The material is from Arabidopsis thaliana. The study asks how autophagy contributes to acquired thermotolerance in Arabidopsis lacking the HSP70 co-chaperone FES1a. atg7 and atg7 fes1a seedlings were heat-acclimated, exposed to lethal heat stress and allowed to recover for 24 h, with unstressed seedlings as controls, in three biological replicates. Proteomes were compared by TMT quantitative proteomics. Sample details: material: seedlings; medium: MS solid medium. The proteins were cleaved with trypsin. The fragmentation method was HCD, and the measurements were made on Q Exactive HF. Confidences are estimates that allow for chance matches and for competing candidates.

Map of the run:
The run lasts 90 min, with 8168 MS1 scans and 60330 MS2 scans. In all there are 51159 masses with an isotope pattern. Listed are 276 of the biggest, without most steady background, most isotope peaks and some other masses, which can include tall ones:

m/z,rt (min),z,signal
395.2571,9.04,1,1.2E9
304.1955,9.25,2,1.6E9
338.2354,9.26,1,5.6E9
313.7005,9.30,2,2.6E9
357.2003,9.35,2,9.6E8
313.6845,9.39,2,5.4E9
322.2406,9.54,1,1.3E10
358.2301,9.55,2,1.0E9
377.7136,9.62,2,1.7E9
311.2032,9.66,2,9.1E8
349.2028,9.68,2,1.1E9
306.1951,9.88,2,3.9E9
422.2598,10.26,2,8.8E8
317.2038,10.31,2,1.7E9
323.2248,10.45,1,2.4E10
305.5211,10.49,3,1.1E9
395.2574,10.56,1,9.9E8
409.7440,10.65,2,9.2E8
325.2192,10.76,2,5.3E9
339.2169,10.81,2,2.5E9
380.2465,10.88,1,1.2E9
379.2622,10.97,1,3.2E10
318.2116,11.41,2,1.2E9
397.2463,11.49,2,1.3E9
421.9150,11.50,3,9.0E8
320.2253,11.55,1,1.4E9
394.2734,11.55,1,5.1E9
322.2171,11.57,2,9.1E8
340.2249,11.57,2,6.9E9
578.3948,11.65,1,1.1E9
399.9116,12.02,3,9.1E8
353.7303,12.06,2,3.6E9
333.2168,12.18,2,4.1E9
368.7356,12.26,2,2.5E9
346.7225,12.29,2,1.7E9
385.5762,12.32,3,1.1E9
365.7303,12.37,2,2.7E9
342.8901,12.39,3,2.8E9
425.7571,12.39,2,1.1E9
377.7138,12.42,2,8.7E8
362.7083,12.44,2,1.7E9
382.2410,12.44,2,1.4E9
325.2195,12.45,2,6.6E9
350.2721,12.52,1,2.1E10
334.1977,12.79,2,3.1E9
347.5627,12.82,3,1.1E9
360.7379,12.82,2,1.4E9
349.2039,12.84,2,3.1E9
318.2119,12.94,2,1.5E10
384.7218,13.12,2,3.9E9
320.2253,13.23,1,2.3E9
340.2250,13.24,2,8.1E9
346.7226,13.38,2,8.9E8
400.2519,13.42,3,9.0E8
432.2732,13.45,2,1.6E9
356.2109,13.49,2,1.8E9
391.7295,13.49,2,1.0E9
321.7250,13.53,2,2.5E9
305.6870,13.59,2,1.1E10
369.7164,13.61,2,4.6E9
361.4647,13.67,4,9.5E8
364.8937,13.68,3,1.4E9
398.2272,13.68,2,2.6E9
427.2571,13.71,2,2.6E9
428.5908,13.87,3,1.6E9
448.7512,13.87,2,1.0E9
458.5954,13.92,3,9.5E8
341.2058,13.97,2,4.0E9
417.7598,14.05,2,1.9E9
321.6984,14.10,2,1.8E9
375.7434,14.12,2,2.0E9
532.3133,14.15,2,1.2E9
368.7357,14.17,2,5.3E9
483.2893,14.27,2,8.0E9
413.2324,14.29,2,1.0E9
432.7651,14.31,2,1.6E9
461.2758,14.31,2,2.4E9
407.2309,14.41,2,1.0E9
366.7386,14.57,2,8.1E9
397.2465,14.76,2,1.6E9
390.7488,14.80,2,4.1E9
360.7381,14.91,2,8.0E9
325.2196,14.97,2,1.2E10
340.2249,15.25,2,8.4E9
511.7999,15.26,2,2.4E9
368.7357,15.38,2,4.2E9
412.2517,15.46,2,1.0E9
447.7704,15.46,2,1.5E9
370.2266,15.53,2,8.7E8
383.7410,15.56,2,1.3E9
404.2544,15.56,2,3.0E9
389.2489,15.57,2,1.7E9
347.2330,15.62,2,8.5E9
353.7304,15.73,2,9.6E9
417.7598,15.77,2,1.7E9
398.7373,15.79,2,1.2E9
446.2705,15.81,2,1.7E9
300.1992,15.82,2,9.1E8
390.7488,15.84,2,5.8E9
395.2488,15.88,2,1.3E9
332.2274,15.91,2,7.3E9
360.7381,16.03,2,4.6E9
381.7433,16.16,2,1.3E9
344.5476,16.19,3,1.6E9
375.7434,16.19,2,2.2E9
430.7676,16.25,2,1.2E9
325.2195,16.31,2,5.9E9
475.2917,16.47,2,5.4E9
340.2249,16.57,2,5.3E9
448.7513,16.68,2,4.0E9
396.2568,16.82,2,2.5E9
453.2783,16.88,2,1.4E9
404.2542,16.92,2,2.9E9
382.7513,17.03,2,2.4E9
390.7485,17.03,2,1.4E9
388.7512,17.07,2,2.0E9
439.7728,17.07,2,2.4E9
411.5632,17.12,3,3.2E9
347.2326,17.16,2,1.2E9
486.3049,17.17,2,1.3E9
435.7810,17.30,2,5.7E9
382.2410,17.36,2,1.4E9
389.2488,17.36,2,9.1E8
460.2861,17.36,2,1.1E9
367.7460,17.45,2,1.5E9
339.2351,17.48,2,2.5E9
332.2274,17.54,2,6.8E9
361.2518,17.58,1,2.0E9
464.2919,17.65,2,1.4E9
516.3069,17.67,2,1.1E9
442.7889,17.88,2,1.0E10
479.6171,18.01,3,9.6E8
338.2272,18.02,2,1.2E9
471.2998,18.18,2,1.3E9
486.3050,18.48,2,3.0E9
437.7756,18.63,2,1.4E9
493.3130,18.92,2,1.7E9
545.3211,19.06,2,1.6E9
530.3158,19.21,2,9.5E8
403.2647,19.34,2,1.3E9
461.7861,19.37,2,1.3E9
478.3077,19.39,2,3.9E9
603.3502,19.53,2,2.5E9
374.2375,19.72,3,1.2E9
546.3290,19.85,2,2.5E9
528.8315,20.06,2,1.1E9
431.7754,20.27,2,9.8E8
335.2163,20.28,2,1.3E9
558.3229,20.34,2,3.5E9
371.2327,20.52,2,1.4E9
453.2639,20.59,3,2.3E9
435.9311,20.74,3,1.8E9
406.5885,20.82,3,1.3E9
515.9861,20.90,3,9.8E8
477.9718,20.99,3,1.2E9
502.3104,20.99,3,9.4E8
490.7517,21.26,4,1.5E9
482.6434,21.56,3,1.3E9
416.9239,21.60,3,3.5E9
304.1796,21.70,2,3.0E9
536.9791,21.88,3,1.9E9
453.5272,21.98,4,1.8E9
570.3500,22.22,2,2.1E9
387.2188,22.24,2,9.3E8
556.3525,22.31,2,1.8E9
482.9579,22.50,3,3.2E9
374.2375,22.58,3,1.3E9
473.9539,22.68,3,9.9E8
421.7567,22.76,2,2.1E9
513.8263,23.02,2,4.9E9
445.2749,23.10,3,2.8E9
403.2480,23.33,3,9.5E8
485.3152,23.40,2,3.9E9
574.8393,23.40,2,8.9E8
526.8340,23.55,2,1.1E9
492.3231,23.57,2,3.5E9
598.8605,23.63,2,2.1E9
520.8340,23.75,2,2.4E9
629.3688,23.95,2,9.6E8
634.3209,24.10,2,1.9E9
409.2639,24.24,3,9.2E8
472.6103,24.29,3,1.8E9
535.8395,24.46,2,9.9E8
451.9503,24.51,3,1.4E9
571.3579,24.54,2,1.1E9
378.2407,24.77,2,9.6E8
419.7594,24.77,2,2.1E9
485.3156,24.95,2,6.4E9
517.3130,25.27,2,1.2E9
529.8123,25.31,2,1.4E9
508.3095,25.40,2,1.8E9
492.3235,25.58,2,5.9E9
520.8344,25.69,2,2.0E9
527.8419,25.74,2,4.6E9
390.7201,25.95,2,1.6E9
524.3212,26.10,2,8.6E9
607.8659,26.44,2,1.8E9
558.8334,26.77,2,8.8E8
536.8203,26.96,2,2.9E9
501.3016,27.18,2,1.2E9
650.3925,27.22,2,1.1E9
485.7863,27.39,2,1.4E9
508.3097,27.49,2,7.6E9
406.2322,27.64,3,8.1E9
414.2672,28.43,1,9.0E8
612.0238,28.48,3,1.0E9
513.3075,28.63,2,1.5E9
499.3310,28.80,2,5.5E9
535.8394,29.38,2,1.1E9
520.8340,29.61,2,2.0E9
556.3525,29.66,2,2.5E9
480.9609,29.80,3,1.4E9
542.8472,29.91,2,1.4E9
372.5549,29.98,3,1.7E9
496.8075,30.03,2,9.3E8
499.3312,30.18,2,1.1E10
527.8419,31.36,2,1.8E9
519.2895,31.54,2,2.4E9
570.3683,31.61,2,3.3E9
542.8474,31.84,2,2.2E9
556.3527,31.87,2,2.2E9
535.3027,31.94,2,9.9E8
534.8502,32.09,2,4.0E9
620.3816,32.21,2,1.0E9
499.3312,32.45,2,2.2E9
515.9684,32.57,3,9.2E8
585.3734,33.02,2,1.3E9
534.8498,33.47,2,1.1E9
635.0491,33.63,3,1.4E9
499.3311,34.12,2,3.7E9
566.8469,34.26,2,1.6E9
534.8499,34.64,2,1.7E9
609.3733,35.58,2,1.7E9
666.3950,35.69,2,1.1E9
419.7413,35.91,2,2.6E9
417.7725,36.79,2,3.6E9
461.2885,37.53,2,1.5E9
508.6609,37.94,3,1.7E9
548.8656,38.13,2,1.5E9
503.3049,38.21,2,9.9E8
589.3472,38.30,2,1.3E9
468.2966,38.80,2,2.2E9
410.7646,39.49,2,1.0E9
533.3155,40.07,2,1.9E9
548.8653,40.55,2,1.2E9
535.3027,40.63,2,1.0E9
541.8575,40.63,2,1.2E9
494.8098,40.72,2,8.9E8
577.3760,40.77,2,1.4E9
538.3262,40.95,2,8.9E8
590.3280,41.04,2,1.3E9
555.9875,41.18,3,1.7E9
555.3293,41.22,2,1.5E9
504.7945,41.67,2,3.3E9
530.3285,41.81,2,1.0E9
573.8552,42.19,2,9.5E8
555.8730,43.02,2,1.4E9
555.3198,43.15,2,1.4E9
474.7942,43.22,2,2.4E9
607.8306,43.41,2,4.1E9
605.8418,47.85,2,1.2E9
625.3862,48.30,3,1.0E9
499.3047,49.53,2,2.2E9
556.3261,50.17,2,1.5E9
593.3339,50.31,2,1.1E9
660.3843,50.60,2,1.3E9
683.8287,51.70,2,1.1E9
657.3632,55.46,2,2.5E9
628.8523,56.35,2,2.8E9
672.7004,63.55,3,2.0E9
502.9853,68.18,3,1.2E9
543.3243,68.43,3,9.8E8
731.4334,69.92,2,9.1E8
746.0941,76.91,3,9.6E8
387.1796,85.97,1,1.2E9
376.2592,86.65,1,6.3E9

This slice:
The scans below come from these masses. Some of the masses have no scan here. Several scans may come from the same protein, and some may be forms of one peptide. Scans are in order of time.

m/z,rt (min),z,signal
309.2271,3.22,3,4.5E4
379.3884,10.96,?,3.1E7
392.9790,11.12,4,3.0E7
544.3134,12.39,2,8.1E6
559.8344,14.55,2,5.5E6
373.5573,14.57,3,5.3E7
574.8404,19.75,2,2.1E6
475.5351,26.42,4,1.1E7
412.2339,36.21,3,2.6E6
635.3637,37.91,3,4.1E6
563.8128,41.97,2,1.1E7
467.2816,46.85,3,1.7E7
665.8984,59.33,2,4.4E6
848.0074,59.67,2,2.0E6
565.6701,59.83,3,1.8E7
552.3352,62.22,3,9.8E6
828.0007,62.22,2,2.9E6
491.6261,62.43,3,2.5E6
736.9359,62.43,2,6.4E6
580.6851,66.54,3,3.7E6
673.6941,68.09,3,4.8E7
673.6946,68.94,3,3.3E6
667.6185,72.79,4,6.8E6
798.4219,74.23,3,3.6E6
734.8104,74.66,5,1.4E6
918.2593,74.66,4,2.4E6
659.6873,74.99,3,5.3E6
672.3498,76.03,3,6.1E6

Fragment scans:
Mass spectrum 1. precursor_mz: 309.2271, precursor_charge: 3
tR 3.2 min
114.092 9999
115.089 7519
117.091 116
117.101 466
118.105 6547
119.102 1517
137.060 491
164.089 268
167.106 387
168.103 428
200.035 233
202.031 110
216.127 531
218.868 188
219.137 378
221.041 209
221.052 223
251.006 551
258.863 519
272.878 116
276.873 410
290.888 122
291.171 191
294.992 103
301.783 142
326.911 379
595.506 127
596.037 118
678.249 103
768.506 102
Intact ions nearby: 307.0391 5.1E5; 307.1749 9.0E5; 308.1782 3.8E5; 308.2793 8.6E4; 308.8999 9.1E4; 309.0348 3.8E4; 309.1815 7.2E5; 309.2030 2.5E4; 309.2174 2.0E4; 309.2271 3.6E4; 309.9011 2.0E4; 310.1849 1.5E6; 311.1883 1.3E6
Possible identities: no reliable match

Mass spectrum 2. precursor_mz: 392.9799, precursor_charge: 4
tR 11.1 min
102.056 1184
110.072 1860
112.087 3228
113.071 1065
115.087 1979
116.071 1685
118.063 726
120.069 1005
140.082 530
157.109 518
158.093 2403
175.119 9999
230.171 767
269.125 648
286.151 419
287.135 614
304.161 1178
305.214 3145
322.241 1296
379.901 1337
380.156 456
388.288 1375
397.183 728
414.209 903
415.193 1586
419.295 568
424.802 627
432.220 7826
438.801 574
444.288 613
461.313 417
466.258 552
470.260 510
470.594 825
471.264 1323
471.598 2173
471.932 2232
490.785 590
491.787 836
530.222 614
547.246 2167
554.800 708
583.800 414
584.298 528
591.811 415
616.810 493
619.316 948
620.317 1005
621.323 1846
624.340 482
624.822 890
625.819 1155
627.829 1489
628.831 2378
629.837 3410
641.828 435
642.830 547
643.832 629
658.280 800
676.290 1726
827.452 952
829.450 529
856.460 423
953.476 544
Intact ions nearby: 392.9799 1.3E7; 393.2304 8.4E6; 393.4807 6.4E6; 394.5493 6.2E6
Possible identities:
  [TMTpro]-RK[TMTpro]EDQER: near certain, 99%
Protein: Eukaryotic translation initiation factor 3 subunit A (TIF3A1, Q9LD55)
Labelled peaks: 175.119 -> y1; 304.161 -> y2; 432.220 -> y3; 547.246 -> y4; 676.290 -> y5; 554.800 -> y6++; 461.313 -> b1; 379.901 -> b4+++; 157.109 -> y1-H2O; 158.093 -> y1-NH3; 286.151 -> y2-H2O; 287.135 -> y2-NH3; 414.209 -> y3-H2O; 415.193 -> y3-NH3; 530.222 -> y4-NH3; 658.280 -> y5-H2O; 438.801 -> b2-NH3++; 102.056 -> Imm-E; 112.087 -> Imm-R-NH3; 305.214 -> whole tag

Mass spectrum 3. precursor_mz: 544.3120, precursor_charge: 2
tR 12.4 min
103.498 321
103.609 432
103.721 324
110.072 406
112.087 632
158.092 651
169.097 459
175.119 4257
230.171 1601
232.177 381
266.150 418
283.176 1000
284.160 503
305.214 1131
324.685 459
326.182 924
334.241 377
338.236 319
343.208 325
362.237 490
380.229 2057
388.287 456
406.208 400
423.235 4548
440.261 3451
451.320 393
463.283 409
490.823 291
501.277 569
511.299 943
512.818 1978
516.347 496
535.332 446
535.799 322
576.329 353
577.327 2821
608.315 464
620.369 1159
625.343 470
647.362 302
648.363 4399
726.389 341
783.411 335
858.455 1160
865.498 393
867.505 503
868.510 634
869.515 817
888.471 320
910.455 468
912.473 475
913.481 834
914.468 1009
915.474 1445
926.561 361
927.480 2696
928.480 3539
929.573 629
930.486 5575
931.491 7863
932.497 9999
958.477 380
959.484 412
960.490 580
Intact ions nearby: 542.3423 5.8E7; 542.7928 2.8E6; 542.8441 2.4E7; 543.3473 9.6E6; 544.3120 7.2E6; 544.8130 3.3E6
Possible identities:
  [TMTpro]-GTNAPPAR: near certain, 99%
Protein: Eukaryotic translation initiation factor 3 subunit A (TIF3A1, Q9LD55)
Labelled peaks: 175.119 -> y1; 343.208 -> y3; 440.261 -> y4; 511.299 -> y5; 625.343 -> y6; 726.389 -> y7; 362.237 -> b1; 463.283 -> b2; 577.327 -> b3; 648.363 -> b4; 158.092 -> y1-NH3; 326.182 -> y3-NH3; 423.235 -> y4-NH3; 608.315 -> y6-NH3; 334.241 -> a1; 620.369 -> a4; 535.799 -> parent-NH3++; 266.150 -> int(APP); 112.087 -> Imm-R-NH3; 305.214 -> whole tag

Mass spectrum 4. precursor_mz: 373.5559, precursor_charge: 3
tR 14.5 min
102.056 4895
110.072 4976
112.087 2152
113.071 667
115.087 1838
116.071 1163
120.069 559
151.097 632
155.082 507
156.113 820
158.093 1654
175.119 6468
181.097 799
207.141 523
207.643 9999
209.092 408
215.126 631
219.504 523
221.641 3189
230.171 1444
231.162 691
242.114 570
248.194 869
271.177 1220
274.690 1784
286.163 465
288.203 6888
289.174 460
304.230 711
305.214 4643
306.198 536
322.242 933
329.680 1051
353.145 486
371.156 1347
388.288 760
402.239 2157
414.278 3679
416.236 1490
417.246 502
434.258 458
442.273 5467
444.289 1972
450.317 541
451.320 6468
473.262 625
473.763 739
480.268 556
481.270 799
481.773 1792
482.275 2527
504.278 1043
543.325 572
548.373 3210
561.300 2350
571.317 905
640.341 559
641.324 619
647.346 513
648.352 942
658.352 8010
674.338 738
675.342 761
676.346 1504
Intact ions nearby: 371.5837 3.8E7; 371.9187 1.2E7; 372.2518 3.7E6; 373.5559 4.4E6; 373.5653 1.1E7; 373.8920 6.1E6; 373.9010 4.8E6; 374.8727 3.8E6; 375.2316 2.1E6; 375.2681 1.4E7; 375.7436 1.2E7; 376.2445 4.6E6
Possible identities:
  [TMTpro]-RPGSEIR: very likely, 90%
Protein: hypothetical protein (At1g21670, A0A178WNC1)
Labelled peaks: 175.119 -> y1; 288.203 -> y2; 417.246 -> y3; 504.278 -> y4; 561.300 -> y5; 658.352 -> y6; 329.680 -> y6++; 231.162 -> b1++; 416.236 -> b5++; 158.093 -> y1-NH3; 271.177 -> y2-NH3; 640.341 -> y6-H2O; 641.324 -> y6-NH3; 242.114 -> int(PGS); 371.156 -> int(PGSE); 102.056 -> Imm-E; 112.087 -> Imm-R-NH3; 305.214 -> whole tag

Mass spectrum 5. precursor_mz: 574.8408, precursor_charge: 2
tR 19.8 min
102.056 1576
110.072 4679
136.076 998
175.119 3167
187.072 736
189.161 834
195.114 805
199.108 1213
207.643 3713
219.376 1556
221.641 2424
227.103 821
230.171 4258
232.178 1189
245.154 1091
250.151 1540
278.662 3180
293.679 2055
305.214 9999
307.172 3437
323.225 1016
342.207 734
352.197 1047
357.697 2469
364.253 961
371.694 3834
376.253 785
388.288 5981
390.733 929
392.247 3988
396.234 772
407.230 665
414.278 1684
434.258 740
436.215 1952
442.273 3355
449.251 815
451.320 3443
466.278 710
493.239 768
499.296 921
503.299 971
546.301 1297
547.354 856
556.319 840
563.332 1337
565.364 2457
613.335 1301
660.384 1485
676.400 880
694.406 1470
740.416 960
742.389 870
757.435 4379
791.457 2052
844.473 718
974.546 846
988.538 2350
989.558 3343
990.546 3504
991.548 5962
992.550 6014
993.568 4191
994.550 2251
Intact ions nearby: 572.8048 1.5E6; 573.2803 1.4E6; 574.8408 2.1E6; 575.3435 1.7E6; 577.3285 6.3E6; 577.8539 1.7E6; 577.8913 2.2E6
Possible identities:
  [TMTpro]-SPPPPPPR: near certain, 99%
Protein: Serine/arginine-rich SC35-like splicing factor SCL30 (SCL30, Q8L3X8) (or a close relative)
Labelled peaks: 175.119 -> y1; 466.278 -> y4; 563.332 -> y5; 660.384 -> y6; 757.435 -> y7; 392.247 -> b1; 352.197 -> y3-NH3; 449.251 -> y4-NH3; 546.301 -> y5-NH3; 740.416 -> y7-NH3; 364.253 -> a1; 305.214 -> whole tag

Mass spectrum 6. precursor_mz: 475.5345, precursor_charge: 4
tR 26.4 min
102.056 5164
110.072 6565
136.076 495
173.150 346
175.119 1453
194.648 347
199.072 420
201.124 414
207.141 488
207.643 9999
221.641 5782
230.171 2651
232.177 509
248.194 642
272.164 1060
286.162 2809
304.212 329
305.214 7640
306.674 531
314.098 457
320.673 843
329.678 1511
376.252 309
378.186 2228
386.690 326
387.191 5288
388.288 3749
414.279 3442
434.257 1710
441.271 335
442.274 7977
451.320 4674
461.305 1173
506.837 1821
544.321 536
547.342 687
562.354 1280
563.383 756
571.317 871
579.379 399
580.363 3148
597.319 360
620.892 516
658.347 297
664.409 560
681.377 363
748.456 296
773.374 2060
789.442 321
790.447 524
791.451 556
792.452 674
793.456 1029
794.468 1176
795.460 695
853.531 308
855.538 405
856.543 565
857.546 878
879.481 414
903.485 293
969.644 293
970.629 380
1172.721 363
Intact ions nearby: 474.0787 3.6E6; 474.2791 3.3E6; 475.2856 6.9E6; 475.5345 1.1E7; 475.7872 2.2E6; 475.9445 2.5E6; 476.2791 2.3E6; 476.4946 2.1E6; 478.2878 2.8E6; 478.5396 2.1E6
Possible identities:
  [TMTpro]-HESDLK[TMTpro]EK[TMTpro] as its M+1 isotope: near certain, 99%
Protein: Eukaryotic translation initiation factor 3 subunit A (TIF3A1, Q9LD55)
Labelled peaks: 451.320 -> y1; 580.363 -> y2; 506.837 -> y3++; 563.383 -> y4++; 620.892 -> y5++; 664.409 -> y6++; 442.274 -> b1; 221.641 -> b1++; 571.317 -> b2; 286.162 -> b2++; 658.347 -> b3; 329.678 -> b3++; 773.374 -> b4; 387.191 -> b4++; 562.354 -> y2-H2O; 320.673 -> b3-H2O++; 378.186 -> b4-H2O++; 414.279 -> a1; 748.456 -> int(SDLK[TMTpro]); 102.056 -> Imm-E; 110.072 -> Imm-H; 305.214 -> whole tag

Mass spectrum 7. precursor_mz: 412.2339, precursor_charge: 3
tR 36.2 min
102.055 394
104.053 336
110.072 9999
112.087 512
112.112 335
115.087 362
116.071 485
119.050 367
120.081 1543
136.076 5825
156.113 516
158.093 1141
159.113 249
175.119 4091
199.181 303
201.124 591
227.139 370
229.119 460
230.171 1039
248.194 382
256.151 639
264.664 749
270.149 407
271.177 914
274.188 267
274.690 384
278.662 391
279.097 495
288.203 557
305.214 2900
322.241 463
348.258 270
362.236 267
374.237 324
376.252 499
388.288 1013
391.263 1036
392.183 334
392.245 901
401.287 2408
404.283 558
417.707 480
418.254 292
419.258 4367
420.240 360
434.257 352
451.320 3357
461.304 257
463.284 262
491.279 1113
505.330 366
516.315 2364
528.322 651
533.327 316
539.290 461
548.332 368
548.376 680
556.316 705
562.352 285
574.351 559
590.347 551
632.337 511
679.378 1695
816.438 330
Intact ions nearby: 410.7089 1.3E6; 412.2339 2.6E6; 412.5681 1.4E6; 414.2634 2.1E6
Possible identities:
  [TMTpro]-NHYDLLR: near certain, 99%
Protein: OVARIAN TUMOR DOMAIN-containing deubiquitinating enzyme 3 (OTU3, Q8GYW0)
Labelled peaks: 175.119 -> y1; 288.203 -> y2; 401.287 -> y3; 516.315 -> y4; 679.378 -> y5; 816.438 -> y6; 419.258 -> b1; 556.316 -> b2; 278.662 -> b2++; 417.707 -> b4++; 158.093 -> y1-NH3; 271.177 -> y2-NH3; 539.290 -> b2-NH3; 270.149 -> b2-NH3++; 391.263 -> a1; 528.322 -> a2; 201.124 -> int(DL-CO); 229.119 -> int(DL); 279.097 -> int(YD); 392.183 -> int(YDL); 110.072 -> Imm-H; 112.087 -> Imm-R-NH3; 136.076 -> Imm-Y; 305.214 -> whole tag

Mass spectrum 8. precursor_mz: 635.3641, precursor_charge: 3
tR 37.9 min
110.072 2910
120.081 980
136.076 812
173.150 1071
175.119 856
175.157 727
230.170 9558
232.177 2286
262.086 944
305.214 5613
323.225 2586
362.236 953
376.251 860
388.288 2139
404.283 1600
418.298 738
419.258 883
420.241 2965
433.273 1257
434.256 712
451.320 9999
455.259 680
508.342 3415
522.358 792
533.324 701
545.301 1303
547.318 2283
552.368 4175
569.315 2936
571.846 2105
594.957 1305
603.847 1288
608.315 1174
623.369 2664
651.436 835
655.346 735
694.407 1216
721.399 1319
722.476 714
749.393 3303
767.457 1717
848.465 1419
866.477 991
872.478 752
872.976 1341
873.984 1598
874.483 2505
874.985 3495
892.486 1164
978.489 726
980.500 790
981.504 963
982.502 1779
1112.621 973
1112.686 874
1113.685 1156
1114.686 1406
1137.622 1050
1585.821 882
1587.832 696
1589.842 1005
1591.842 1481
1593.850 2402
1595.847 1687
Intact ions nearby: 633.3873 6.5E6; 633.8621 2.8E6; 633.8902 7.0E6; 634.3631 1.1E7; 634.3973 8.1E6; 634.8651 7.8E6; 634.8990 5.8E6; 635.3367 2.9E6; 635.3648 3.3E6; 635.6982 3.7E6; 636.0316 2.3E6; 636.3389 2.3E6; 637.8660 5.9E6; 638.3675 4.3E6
Possible identities:
  [TMTpro]-VYRGEIDGGTTK[TMTpro]: very likely, 90%
Protein: Receptor-like protein kinase FERONIA (FER, Q9SCZ4)
Labelled peaks: 451.320 -> y1; 552.368 -> y2; 767.457 -> y5; 404.283 -> b1; 455.259 -> b5++; 1137.622 -> b7; 569.315 -> b7++; 892.486 -> b5-NH3; 136.076 -> Imm-Y; 305.214 -> whole tag

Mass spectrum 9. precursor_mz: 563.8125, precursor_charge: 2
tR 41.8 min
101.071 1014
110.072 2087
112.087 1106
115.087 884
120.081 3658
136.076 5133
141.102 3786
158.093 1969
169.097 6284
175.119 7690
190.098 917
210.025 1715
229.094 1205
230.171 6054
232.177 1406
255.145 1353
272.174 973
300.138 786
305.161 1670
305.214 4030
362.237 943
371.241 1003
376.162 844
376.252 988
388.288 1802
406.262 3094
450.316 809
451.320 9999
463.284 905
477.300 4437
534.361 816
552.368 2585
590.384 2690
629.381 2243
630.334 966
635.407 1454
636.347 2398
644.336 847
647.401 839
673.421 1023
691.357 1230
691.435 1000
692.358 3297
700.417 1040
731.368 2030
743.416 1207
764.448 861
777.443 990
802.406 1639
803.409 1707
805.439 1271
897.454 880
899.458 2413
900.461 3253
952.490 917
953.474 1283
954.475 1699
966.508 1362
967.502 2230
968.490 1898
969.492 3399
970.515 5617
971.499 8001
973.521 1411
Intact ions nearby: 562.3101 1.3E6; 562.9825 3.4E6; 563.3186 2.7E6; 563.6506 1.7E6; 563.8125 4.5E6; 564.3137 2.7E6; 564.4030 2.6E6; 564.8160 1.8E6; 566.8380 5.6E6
Possible identities:
  [TMTpro]-GESGGLFR: near certain, 98%
Protein: hypothetical protein (At1g21670, A0A178WNC1)
Labelled peaks: 175.119 -> y1; 636.347 -> y6; 362.237 -> b1; 692.358 -> b5; 805.439 -> b6; 158.093 -> y1-NH3; 305.161 -> y2-NH3; 463.284 -> a2; 777.443 -> a6; 112.087 -> Imm-R-NH3; 120.081 -> Imm-F; 305.214 -> whole tag
Further peaks fit a co-eluting peptide: [TMTpro]-TALTPPASGSEVPR (3+, m/z 562.98): 272.174 -> y2; 371.241 -> y3; 477.300 -> b2; 590.384 -> b3; 644.336 -> y6; 691.435 -> b4; 731.368 -> y7; 802.406 -> y8; 899.458 -> y9

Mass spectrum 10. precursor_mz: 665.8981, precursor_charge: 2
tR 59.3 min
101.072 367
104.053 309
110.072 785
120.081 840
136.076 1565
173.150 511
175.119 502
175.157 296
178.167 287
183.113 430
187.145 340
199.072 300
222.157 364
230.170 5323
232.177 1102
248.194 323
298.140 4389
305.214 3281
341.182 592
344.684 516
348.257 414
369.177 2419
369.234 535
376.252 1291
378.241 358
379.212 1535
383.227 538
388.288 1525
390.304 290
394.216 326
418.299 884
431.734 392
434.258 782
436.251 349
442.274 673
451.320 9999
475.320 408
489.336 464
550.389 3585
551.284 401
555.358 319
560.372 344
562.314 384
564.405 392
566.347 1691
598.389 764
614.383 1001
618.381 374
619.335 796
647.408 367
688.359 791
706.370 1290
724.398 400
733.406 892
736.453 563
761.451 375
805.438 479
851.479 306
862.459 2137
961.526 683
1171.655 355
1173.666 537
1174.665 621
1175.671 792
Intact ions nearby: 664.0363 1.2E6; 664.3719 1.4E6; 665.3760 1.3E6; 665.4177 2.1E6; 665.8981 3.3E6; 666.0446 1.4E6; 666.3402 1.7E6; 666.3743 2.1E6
Possible identities: none found
Seems to contain ions of: [TMTpro]-EGQSVGVIADGIDK[TMTpro] (3+, m/z 666.05): 451.320 -> y1; 566.347 -> y2; 619.335 -> b3; 706.370 -> b4; 736.453 -> y4; 805.438 -> b5; 851.479 -> y5; 862.459 -> b6; 961.526 -> b7

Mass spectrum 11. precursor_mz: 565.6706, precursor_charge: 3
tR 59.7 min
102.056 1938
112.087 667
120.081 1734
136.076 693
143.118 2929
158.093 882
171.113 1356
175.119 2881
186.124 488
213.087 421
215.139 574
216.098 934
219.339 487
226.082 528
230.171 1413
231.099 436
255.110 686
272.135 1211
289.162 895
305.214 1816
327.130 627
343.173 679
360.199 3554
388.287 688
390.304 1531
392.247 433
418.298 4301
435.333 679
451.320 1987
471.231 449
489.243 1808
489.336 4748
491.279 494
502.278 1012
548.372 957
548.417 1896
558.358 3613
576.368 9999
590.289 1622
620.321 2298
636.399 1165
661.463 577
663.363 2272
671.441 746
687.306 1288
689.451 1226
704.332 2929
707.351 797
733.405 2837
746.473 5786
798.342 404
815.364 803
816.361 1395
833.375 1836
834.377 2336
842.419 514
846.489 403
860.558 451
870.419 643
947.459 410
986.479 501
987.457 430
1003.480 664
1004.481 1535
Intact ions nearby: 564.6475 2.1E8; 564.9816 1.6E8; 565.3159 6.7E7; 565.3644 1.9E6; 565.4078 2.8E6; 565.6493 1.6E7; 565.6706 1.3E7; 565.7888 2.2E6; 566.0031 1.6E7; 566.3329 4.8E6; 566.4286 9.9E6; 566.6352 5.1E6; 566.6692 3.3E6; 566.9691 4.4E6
Possible identities:
  [TMTpro]-ADELINVGQK[TMTpro]: very likely, 90%
Protein: Eukaryotic translation initiation factor 3 subunit A (TIF3A1, Q9LD55)
Labelled peaks: 451.320 -> y1; 636.399 -> y3; 491.279 -> b2; 620.321 -> b3; 733.405 -> b4; 846.489 -> b5; 102.056 -> Imm-E; 305.214 -> whole tag
Further peaks fit a co-eluting peptide: [TMTpro]-LASIGLENTEANR (3+, m/z 564.65): 175.119 -> y1; 289.162 -> y2; 360.199 -> y3; 489.243 -> y4; 489.336 -> b2; 576.368 -> b3; 590.289 -> y5; 689.451 -> b4; 704.332 -> y6; 746.473 -> b5; 833.375 -> y7; 1003.480 -> y9

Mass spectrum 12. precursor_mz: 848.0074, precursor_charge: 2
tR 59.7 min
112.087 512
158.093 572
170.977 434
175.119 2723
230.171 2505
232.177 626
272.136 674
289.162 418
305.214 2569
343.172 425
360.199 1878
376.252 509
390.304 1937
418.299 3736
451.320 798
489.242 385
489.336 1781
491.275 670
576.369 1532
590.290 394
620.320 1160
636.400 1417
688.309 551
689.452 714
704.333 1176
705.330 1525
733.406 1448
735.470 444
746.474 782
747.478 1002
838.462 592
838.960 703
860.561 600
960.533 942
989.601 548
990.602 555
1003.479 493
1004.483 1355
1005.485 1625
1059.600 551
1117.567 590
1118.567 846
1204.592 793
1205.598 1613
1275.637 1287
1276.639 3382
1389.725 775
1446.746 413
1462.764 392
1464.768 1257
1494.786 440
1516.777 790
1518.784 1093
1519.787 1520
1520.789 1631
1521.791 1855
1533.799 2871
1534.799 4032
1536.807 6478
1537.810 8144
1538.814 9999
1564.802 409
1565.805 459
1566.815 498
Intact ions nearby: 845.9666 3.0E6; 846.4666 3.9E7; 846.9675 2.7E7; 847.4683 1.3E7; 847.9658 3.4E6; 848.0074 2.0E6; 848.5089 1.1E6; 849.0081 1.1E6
The same neutral mass as scan 11, in a different charge state and at about the same time. Shared peaks include scan 11's b2, b3, b4, y1 and y3.
Possible identities:
  [TMTpro]-ADELINVGQK[TMTpro]: very likely, 90%
Protein: Eukaryotic translation initiation factor 3 subunit A (TIF3A1, Q9LD55)
Labelled peaks: 451.320 -> y1; 636.400 -> y3; 735.470 -> y4; 376.252 -> b1; 491.275 -> b2; 620.320 -> b3; 733.406 -> b4; 960.533 -> b6; 1059.600 -> b7; 305.214 -> whole tag
Further peaks fit a co-eluting peptide: [TMTpro]-LASIGLENTEANR (2+, m/z 846.47): 175.119 -> y1; 289.162 -> y2; 360.199 -> y3; 489.242 -> y4; 489.336 -> b2; 576.369 -> b3; 590.290 -> y5; 689.452 -> b4; 704.333 -> y6; 746.474 -> b5; 1003.479 -> y9

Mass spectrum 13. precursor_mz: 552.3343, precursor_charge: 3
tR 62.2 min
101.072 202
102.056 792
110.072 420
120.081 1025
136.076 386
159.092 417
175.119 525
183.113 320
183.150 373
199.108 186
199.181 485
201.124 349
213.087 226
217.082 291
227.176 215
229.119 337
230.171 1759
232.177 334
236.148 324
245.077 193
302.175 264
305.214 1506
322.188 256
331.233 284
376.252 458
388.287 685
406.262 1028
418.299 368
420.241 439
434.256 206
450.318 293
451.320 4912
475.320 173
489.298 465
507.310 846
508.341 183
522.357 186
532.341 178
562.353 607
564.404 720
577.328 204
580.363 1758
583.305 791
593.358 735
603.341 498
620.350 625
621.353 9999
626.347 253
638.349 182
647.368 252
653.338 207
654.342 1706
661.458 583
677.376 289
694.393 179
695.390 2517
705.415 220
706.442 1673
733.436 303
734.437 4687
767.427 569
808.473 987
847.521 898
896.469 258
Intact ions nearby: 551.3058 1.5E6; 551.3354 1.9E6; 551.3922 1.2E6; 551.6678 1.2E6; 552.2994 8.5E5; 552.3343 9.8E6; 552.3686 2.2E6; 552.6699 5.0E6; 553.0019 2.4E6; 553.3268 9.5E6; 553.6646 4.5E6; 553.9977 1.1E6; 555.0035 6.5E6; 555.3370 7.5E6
Possible identities:
  [TMTpro]-TTNILLDEK[TMTpro]: near certain, 99%
Protein: Receptor-like protein kinase FERONIA (FER, Q9SCZ4) (or a close relative)
Labelled peaks: 451.320 -> y1; 580.363 -> y2; 695.390 -> y3; 808.473 -> y4; 406.262 -> b1; 507.310 -> b2; 621.353 -> b3; 734.437 -> b4; 847.521 -> b5; 562.353 -> y2-H2O; 677.376 -> y3-H2O; 489.298 -> b2-H2O; 603.341 -> b3-H2O; 593.358 -> a3; 706.442 -> a4; 199.181 -> int(IL-CO); 201.124 -> int(LD-CO); 217.082 -> int(DE-CO); 227.176 -> int(IL); 229.119 -> int(LD); 245.077 -> int(DE); 102.056 -> Imm-E; 305.214 -> whole tag

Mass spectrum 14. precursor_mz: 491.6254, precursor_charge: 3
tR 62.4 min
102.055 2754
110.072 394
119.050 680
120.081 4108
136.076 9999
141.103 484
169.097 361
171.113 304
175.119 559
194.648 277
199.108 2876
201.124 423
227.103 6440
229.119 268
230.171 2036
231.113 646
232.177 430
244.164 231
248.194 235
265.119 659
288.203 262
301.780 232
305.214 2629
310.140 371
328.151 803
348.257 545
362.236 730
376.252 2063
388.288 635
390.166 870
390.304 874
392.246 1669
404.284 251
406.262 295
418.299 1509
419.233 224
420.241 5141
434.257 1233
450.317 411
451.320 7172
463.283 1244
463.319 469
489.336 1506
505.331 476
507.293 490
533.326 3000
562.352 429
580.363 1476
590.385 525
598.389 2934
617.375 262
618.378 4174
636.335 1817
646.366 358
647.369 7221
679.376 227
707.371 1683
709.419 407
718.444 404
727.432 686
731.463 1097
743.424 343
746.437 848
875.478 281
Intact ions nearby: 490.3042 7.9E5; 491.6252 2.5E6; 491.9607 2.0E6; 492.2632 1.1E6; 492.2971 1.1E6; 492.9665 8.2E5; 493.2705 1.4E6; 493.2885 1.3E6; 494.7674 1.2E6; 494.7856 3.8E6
Possible identities:
  [TMTpro]-DLNVEFK[TMTpro]: near certain, 99%
Protein: Small ribosomal subunit protein mS81 (rPPR8) (At5g15980, Q8LPF1)
Labelled peaks: 451.320 -> y1; 598.389 -> y2; 727.432 -> y3; 420.241 -> b1; 533.326 -> b2; 647.369 -> b3; 746.437 -> b4; 875.478 -> b5; 709.419 -> y3-H2O; 392.246 -> a1; 505.331 -> a2; 718.444 -> a4; 102.055 -> Imm-E; 120.081 -> Imm-F; 305.214 -> whole tag

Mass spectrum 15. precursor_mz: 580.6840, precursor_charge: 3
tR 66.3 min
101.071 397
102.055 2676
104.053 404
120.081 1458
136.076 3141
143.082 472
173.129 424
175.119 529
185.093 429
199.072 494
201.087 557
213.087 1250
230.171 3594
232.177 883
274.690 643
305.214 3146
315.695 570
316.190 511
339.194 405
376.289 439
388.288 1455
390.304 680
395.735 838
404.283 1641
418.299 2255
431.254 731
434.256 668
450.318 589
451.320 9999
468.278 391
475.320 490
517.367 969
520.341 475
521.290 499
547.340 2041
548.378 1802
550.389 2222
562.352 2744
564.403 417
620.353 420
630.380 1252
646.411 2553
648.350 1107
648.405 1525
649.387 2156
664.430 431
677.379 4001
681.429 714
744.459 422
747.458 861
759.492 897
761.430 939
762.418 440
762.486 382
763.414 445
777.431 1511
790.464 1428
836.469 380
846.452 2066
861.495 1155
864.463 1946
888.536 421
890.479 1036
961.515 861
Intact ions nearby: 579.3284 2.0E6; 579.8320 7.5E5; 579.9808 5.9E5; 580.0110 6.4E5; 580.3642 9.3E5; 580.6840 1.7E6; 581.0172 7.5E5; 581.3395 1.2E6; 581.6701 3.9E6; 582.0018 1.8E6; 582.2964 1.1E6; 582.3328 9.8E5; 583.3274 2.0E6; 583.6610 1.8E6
Possible identities: none found

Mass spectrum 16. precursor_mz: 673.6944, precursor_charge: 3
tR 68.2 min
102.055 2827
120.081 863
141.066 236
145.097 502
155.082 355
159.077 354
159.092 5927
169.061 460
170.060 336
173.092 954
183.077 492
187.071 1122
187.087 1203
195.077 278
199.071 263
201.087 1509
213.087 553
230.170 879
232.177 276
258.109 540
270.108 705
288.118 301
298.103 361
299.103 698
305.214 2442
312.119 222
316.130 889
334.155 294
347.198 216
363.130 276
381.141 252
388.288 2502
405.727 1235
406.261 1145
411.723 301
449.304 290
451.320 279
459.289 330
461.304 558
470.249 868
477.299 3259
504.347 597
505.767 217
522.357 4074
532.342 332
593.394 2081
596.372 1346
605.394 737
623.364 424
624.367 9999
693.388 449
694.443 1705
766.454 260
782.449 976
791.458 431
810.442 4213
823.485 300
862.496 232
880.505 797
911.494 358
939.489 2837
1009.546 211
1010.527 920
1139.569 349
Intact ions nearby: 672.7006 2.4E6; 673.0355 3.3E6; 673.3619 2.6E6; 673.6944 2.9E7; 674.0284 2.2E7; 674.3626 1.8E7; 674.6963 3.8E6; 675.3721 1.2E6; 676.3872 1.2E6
Possible identities:
  [TMTpro]-TAFWEAEGETAK[TMTpro]A: near certain, 99%
Protein: Copper transport protein ATX1 (ATX1, Q94BT9)
Labelled peaks: 522.357 -> y2; 593.394 -> y3; 694.443 -> y4; 823.485 -> y5; 880.505 -> y6; 1009.546 -> y7; 406.261 -> b1; 477.299 -> b2; 624.367 -> b3; 810.442 -> b4; 939.489 -> b5; 1010.527 -> b6; 1139.569 -> b7; 504.347 -> y2-H2O; 862.496 -> y6-H2O; 459.289 -> b2-H2O; 449.304 -> a2; 596.372 -> a3; 782.449 -> a4; 911.494 -> a5; 145.097 -> int(TA-CO); 155.082 -> int(TA-H2O); 159.077 -> int(EG-CO); 169.061 -> int(EG-H2O); 173.092 -> int(TA); 183.077 -> int(EA-H2O); 187.071 -> int(EG); 201.087 -> int(EA); 258.109 -> int(AEG); 270.108 -> int(GET-H2O); 288.118 -> int(GET); 316.130 -> int(WE); 334.155 -> int(FW); 605.394 -> int(TAK[TMTpro]); 102.055 -> Imm-E; 120.081 -> Imm-F; 159.092 -> Imm-W; 305.214 -> whole tag

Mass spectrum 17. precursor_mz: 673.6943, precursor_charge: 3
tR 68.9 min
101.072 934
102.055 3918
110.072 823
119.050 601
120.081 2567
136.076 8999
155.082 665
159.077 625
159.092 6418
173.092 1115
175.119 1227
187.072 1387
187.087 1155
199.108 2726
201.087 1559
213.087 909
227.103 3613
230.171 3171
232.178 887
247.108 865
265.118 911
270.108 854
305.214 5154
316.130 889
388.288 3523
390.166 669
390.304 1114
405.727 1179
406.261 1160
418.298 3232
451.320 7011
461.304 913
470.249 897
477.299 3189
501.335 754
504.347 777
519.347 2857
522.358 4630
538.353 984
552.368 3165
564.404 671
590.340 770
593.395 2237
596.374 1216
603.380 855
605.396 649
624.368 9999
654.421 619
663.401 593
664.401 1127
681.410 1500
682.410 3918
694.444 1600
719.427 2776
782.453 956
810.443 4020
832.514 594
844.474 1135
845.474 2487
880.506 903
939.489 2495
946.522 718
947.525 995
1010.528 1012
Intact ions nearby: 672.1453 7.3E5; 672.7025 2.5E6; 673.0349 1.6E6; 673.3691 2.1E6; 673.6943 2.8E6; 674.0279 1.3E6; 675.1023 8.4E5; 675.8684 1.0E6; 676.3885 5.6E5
Same precursor as scan 16. Shared peaks include that scan's b3, b4, b5, b6, y2, y3, y4 and y6.
Possible identities:
  [TMTpro]-TAFWEAEGETAK[TMTpro]A: near certain, 99%
Protein: Copper transport protein ATX1 (ATX1, Q94BT9)
Labelled peaks: 522.358 -> y2; 593.395 -> y3; 694.444 -> y4; 880.506 -> y6; 406.261 -> b1; 477.299 -> b2; 624.368 -> b3; 810.443 -> b4; 939.489 -> b5; 1010.528 -> b6; 504.347 -> y2-H2O; 596.374 -> a3; 782.453 -> a4; 605.396 -> int(TAK[TMTpro]); 102.055 -> Imm-E; 120.081 -> Imm-F; 159.092 -> Imm-W; 305.214 -> whole tag

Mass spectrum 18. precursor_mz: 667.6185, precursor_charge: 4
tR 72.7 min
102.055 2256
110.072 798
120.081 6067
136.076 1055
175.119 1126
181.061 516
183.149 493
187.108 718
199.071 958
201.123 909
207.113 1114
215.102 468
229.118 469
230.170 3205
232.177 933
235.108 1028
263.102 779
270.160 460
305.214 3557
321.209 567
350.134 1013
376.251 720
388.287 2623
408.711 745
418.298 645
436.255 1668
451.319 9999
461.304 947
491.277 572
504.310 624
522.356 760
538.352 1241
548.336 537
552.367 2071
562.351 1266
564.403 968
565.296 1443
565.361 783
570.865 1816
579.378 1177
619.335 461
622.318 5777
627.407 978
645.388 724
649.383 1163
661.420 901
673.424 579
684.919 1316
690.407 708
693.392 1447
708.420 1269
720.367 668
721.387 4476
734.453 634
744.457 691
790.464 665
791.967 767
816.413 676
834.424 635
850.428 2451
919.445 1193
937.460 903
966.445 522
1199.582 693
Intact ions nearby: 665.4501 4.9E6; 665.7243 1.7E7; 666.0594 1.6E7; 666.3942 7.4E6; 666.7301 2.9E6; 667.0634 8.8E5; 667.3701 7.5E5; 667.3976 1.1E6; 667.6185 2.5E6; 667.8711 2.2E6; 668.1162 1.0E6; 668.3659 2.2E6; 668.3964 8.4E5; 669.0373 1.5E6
Possible identities:
  [TMTpro]-MEGVESFDVDIK[TMTpro]EQK[TMTpro] as its M+1 isotope: near certain, 99%
Protein: Copper transport protein ATX1 (ATX1, Q94BT9)
Labelled peaks: 451.319 -> y1; 579.378 -> y2; 708.420 -> y3; 570.865 -> y4++; 627.407 -> y5++; 684.919 -> y6++; 734.453 -> y7++; 791.967 -> y8++; 436.255 -> b1; 565.296 -> b2; 622.318 -> b3; 721.387 -> b4; 850.428 -> b5; 937.460 -> b6; 562.351 -> y2-NH3; 690.407 -> y3-H2O; 919.445 -> b6-H2O; 693.392 -> a4; 187.108 -> int(DV-CO); 201.123 -> int(VE-CO); 207.113 -> int(SF-CO); 215.102 -> int(DV); 229.118 -> int(VE); 235.108 -> int(SF); 263.102 -> int(FD); 350.134 -> int(SFD); 661.420 -> int(DIK[TMTpro]); 790.464 -> int(DIK[TMTpro]E); 102.055 -> Imm-E; 120.081 -> Imm-F; 305.214 -> whole tag

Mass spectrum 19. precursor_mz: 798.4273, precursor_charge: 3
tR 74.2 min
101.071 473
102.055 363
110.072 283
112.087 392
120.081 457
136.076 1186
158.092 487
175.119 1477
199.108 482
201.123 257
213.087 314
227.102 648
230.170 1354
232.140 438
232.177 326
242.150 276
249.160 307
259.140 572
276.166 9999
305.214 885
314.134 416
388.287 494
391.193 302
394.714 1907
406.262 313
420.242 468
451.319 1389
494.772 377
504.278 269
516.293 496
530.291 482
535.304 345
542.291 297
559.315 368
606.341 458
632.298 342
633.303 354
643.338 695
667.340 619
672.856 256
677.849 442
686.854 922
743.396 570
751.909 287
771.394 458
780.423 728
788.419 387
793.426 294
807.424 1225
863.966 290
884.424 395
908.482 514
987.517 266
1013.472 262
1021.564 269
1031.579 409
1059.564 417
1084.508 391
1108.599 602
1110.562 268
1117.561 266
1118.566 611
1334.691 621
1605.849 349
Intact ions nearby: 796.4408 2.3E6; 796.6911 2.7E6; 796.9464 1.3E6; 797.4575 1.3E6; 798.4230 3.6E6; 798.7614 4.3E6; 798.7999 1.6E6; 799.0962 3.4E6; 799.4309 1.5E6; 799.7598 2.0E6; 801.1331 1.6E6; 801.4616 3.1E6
Possible identities:
  [TMTpro]-DRPDLSAPESLQLYLDTR: near certain, 99%
Protein: Eukaryotic translation initiation factor 3 subunit A (TIF3A1, Q9LD55)
Labelled peaks: 175.119 -> y1; 276.166 -> y2; 391.193 -> y3; 504.278 -> y4; 667.340 -> y5; 780.423 -> y6; 908.482 -> y7; 1021.564 -> y8; 1108.599 -> y9; 1334.691 -> y11; 1605.849 -> y14; 987.517 -> y17++; 420.242 -> b1; 788.419 -> b4; 394.714 -> b4++; 494.772 -> b6++; 1059.564 -> b7; 530.291 -> b7++; 643.338 -> b9++; 686.854 -> b10++; 743.396 -> b11++; 807.424 -> b12++; 863.966 -> b13++; 158.092 -> y1-NH3; 259.140 -> y2-NH3; 559.315 -> b2-NH3; 771.394 -> b4-NH3; 677.849 -> b10-H2O++; 1031.579 -> a7; 199.108 -> int(PE-CO); 201.123 -> int(LS); 213.087 -> int(PD); 227.102 -> int(PE); 242.150 -> int(LQ); 314.134 -> int(PES); 101.071 -> Imm-Q; 102.055 -> Imm-E; 112.087 -> Imm-R-NH3; 136.076 -> Imm-Y; 305.214 -> whole tag

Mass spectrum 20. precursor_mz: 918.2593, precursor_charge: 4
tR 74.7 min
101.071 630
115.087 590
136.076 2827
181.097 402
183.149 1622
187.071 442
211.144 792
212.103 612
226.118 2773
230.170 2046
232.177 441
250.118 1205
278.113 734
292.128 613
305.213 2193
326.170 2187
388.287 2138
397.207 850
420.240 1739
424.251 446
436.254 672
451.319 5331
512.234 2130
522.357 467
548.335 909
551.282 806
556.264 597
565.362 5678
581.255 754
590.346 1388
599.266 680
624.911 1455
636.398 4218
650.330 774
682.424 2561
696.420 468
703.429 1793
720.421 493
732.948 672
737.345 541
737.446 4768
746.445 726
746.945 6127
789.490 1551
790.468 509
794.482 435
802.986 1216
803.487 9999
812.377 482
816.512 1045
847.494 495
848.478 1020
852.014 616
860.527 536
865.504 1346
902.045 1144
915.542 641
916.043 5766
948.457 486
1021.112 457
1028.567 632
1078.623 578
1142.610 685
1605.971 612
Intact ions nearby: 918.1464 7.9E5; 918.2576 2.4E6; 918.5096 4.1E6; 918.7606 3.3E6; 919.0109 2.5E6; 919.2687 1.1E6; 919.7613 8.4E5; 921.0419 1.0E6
Possible identities:
  [TMTpro]-DGLLIK[TMTpro]DELPQPIDADSVNYQTANK[TMTpro]: near certain, 99%
Protein: 4-alpha-glucanotransferase DPE1, chloroplastic/amyloplastic (DPE1, Q9LV91)
Labelled peaks: 451.319 -> y1; 565.362 -> y2; 636.398 -> y3; 737.446 -> y4; 865.504 -> y5; 1028.567 -> y6; 1142.610 -> y7; 420.240 -> b1; 590.346 -> b3; 703.429 -> b4; 816.512 -> b5; 624.911 -> b6++; 682.424 -> b7++; 746.945 -> b8++; 1605.971 -> b9; 803.487 -> b9++; 852.014 -> b10++; 916.043 -> b11++; 1021.112 -> b13++; 1078.623 -> b14++; 548.335 -> y2-NH3; 720.421 -> y4-NH3; 847.494 -> y5-H2O; 848.478 -> y5-NH3; 424.251 -> y5-H2O++; 794.482 -> b9-H2O++; 183.149 -> int(LP-CO); 187.071 -> int(DA); 211.144 -> int(LP); 226.118 -> int(PQ); 250.118 -> int(NY-CO); 278.113 -> int(NY); 292.128 -> int(YQ); 326.170 -> int(PID); 397.207 -> int(PIDA); 436.254 -> int(LPQP); 512.234 -> int(PIDAD); 551.282 -> int(PQPID); 599.266 -> int(PIDADS); 101.071 -> Imm-Q; 136.076 -> Imm-Y; 305.213 -> whole tag

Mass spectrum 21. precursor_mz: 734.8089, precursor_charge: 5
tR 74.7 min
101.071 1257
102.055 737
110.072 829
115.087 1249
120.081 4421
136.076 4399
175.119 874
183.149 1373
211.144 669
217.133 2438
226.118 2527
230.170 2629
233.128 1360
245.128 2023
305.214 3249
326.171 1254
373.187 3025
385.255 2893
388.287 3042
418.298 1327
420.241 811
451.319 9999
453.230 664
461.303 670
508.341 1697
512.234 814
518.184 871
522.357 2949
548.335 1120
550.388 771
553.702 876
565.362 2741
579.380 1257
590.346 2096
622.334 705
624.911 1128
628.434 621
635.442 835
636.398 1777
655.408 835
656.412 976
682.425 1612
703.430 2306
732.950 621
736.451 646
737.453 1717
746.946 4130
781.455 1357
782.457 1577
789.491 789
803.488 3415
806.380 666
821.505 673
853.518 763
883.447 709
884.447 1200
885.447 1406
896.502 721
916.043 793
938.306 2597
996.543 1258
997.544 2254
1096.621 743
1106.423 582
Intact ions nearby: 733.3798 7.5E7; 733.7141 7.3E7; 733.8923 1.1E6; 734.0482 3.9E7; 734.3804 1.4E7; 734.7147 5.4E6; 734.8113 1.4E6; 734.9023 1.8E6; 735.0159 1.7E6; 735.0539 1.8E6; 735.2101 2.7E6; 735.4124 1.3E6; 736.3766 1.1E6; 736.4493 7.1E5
Same neutral mass as scan 20, in a different charge state and at about the same time. Recurring here: that scan's b7++, b8++, b9++, b11++, y1, y2, y3 and y4.
Possible identities:
  [TMTpro]-DGLLIK[TMTpro]DELPQPIDADSVNYQTANK[TMTpro]: near certain, 99%
Protein: 4-alpha-glucanotransferase DPE1, chloroplastic/amyloplastic (DPE1, Q9LV91)
Labelled peaks: 451.319 -> y1; 565.362 -> y2; 636.398 -> y3; 737.453 -> y4; 420.241 -> b1; 590.346 -> b3; 703.430 -> b4; 624.911 -> b6++; 682.425 -> b7++; 746.946 -> b8++; 803.488 -> b9++; 916.043 -> b11++; 548.335 -> y2-NH3; 326.171 -> int(PID); 512.234 -> int(PIDAD); 101.071 -> Imm-Q; 102.055 -> Imm-E; 136.076 -> Imm-Y; 305.214 -> whole tag

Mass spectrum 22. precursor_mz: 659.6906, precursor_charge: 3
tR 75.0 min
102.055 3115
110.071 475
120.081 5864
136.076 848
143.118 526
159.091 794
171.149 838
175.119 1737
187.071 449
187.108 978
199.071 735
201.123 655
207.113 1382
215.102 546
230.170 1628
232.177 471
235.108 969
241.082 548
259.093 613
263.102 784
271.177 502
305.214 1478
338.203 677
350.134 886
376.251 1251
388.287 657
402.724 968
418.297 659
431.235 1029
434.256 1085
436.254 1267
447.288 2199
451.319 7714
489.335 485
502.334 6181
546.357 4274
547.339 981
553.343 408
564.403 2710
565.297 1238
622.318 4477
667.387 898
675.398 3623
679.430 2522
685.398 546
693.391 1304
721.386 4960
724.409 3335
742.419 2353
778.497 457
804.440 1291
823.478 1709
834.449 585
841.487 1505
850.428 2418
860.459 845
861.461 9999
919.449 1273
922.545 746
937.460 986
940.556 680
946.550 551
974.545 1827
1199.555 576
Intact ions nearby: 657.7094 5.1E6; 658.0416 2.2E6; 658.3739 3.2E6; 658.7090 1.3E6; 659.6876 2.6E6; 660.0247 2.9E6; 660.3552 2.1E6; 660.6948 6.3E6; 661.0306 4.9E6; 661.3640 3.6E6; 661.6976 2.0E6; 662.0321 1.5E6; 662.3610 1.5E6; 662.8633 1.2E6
Possible identities:
  [TMTpro]-MEGVESFDVDIK[TMTpro]: near certain, 99%
Protein: Copper transport protein ATX1 (ATX1, Q94BT9)
Labelled peaks: 451.319 -> y1; 564.403 -> y2; 679.430 -> y3; 778.497 -> y4; 436.254 -> b1; 565.297 -> b2; 622.318 -> b3; 721.386 -> b4; 850.428 -> b5; 937.460 -> b6; 1199.555 -> b8; 919.449 -> b6-H2O; 693.391 -> a4; 350.134 -> int(SFD); 102.055 -> Imm-E; 120.081 -> Imm-F; 305.214 -> whole tag

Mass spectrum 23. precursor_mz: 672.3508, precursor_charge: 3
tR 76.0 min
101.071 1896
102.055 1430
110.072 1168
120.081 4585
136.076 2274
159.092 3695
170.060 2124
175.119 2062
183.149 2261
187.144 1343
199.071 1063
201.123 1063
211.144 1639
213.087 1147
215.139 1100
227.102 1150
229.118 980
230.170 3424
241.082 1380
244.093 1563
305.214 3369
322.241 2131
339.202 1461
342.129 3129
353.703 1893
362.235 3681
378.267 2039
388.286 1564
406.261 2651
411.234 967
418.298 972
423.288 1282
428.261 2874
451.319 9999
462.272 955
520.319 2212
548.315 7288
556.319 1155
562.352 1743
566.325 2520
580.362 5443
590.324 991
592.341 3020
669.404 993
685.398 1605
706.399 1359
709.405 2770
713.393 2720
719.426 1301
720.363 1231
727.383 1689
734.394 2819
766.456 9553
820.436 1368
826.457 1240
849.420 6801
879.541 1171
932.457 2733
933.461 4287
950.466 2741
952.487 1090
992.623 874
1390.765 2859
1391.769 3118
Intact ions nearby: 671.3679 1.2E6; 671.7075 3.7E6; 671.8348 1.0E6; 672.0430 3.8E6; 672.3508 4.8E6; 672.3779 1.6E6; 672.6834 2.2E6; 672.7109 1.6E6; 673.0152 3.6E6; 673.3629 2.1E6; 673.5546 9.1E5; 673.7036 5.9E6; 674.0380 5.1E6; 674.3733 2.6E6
Possible identities:
  [TMTpro]-GWWDTLDQEEK[TMTpro]: near certain, 99%
Protein: 4-alpha-glucanotransferase DPE1, chloroplastic/amyloplastic (DPE1, Q9LV91)
Labelled peaks: 451.319 -> y1; 580.362 -> y2; 709.405 -> y3; 952.487 -> y5; 362.235 -> b1; 548.315 -> b2; 734.394 -> b3; 849.420 -> b4; 950.466 -> b5; 562.352 -> y2-H2O; 820.436 -> y4-NH3; 932.457 -> b5-H2O; 520.319 -> a2; 706.399 -> a3; 101.071 -> Imm-Q; 102.055 -> Imm-E; 159.092 -> Imm-W; 305.214 -> whole tag

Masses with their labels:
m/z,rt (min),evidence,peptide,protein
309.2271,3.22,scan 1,no label,-
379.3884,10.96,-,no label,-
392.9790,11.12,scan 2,[TMTpro]-RK[TMTpro]EDQER,TIF3A1
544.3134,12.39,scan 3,[TMTpro]-GTNAPPAR,TIF3A1
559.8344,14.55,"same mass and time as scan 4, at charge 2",[TMTpro]-RPGSEIR,hypothetical protein (A0A178WNC1)
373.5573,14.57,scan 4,[TMTpro]-RPGSEIR,hypothetical protein (A0A178WNC1)
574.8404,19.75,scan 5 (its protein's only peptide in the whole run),[TMTpro]-SPPPPPPR,SCL30 (or a close relative) (rests on one peptide)
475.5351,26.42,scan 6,[TMTpro]-HESDLK[TMTpro]EK[TMTpro] as its M+1 isotope,TIF3A1
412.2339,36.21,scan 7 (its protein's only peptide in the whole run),[TMTpro]-NHYDLLR,OTU3 (rests on one peptide)
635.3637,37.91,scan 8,[TMTpro]-VYRGEIDGGTTK[TMTpro],FER
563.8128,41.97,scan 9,[TMTpro]-GESGGLFR,hypothetical protein (A0A178WNC1)
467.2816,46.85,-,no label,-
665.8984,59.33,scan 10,no label,-
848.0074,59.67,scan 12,[TMTpro]-ADELINVGQK[TMTpro],TIF3A1
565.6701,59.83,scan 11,[TMTpro]-ADELINVGQK[TMTpro],TIF3A1
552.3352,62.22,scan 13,[TMTpro]-TTNILLDEK[TMTpro],FER (or a close relative)
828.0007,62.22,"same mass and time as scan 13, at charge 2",[TMTpro]-TTNILLDEK[TMTpro],FER (or a close relative)
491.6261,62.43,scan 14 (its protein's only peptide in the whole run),[TMTpro]-DLNVEFK[TMTpro],At5g15980 (rests on one peptide)
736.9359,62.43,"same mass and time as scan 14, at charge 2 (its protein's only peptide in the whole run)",[TMTpro]-DLNVEFK[TMTpro],At5g15980 (rests on one peptide)
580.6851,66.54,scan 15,no label,-
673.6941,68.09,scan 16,[TMTpro]-TAFWEAEGETAK[TMTpro]A,ATX1
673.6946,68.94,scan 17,[TMTpro]-TAFWEAEGETAK[TMTpro]A,ATX1
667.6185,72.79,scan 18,[TMTpro]-MEGVESFDVDIK[TMTpro]EQK[TMTpro] as its M+1 isotope,ATX1
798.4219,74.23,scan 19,[TMTpro]-DRPDLSAPESLQLYLDTR,TIF3A1
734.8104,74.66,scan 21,[TMTpro]-DGLLIK[TMTpro]DELPQPIDADSVNYQTANK[TMTpro],DPE1
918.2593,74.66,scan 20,[TMTpro]-DGLLIK[TMTpro]DELPQPIDADSVNYQTANK[TMTpro],DPE1
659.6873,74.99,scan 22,[TMTpro]-MEGVESFDVDIK[TMTpro],ATX1
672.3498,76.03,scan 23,[TMTpro]-GWWDTLDQEEK[TMTpro],DPE1

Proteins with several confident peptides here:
- Scans 2, 3, 6, 11, 12 and 19: 5 peptides of Eukaryotic translation initiation factor 3 subunit A (TIF3A1, Q9LD55). These scans cover residues 14-23, 217-234, 574-580, 733-740 and 861-868 of its 987 residues.
- Scans 4 and 9: 2 peptides of hypothetical protein (At1g21670, A0A178WNC1). These scans cover residues 321-327 and 524-531 of its 703 residues.
- Scans 8 and 13: 2 peptides of Receptor-like protein kinase FERONIA (FER, Q9SCZ4). These scans cover residues 550-561 and 664-672 of its 895 residues. 1 of the peptides could also come from a close relative.
- Scans 16, 17, 18 and 22: 3 peptides of Copper transport protein ATX1 (ATX1, Q94BT9). These scans cover residues 27-41 and 64-76 of its 76 residues.
- Scans 20, 21 and 23: 2 peptides of 4-alpha-glucanotransferase DPE1, chloroplastic/amyloplastic (DPE1, Q9LV91). These scans cover residues 157-181 and 479-489 of its 576 residues.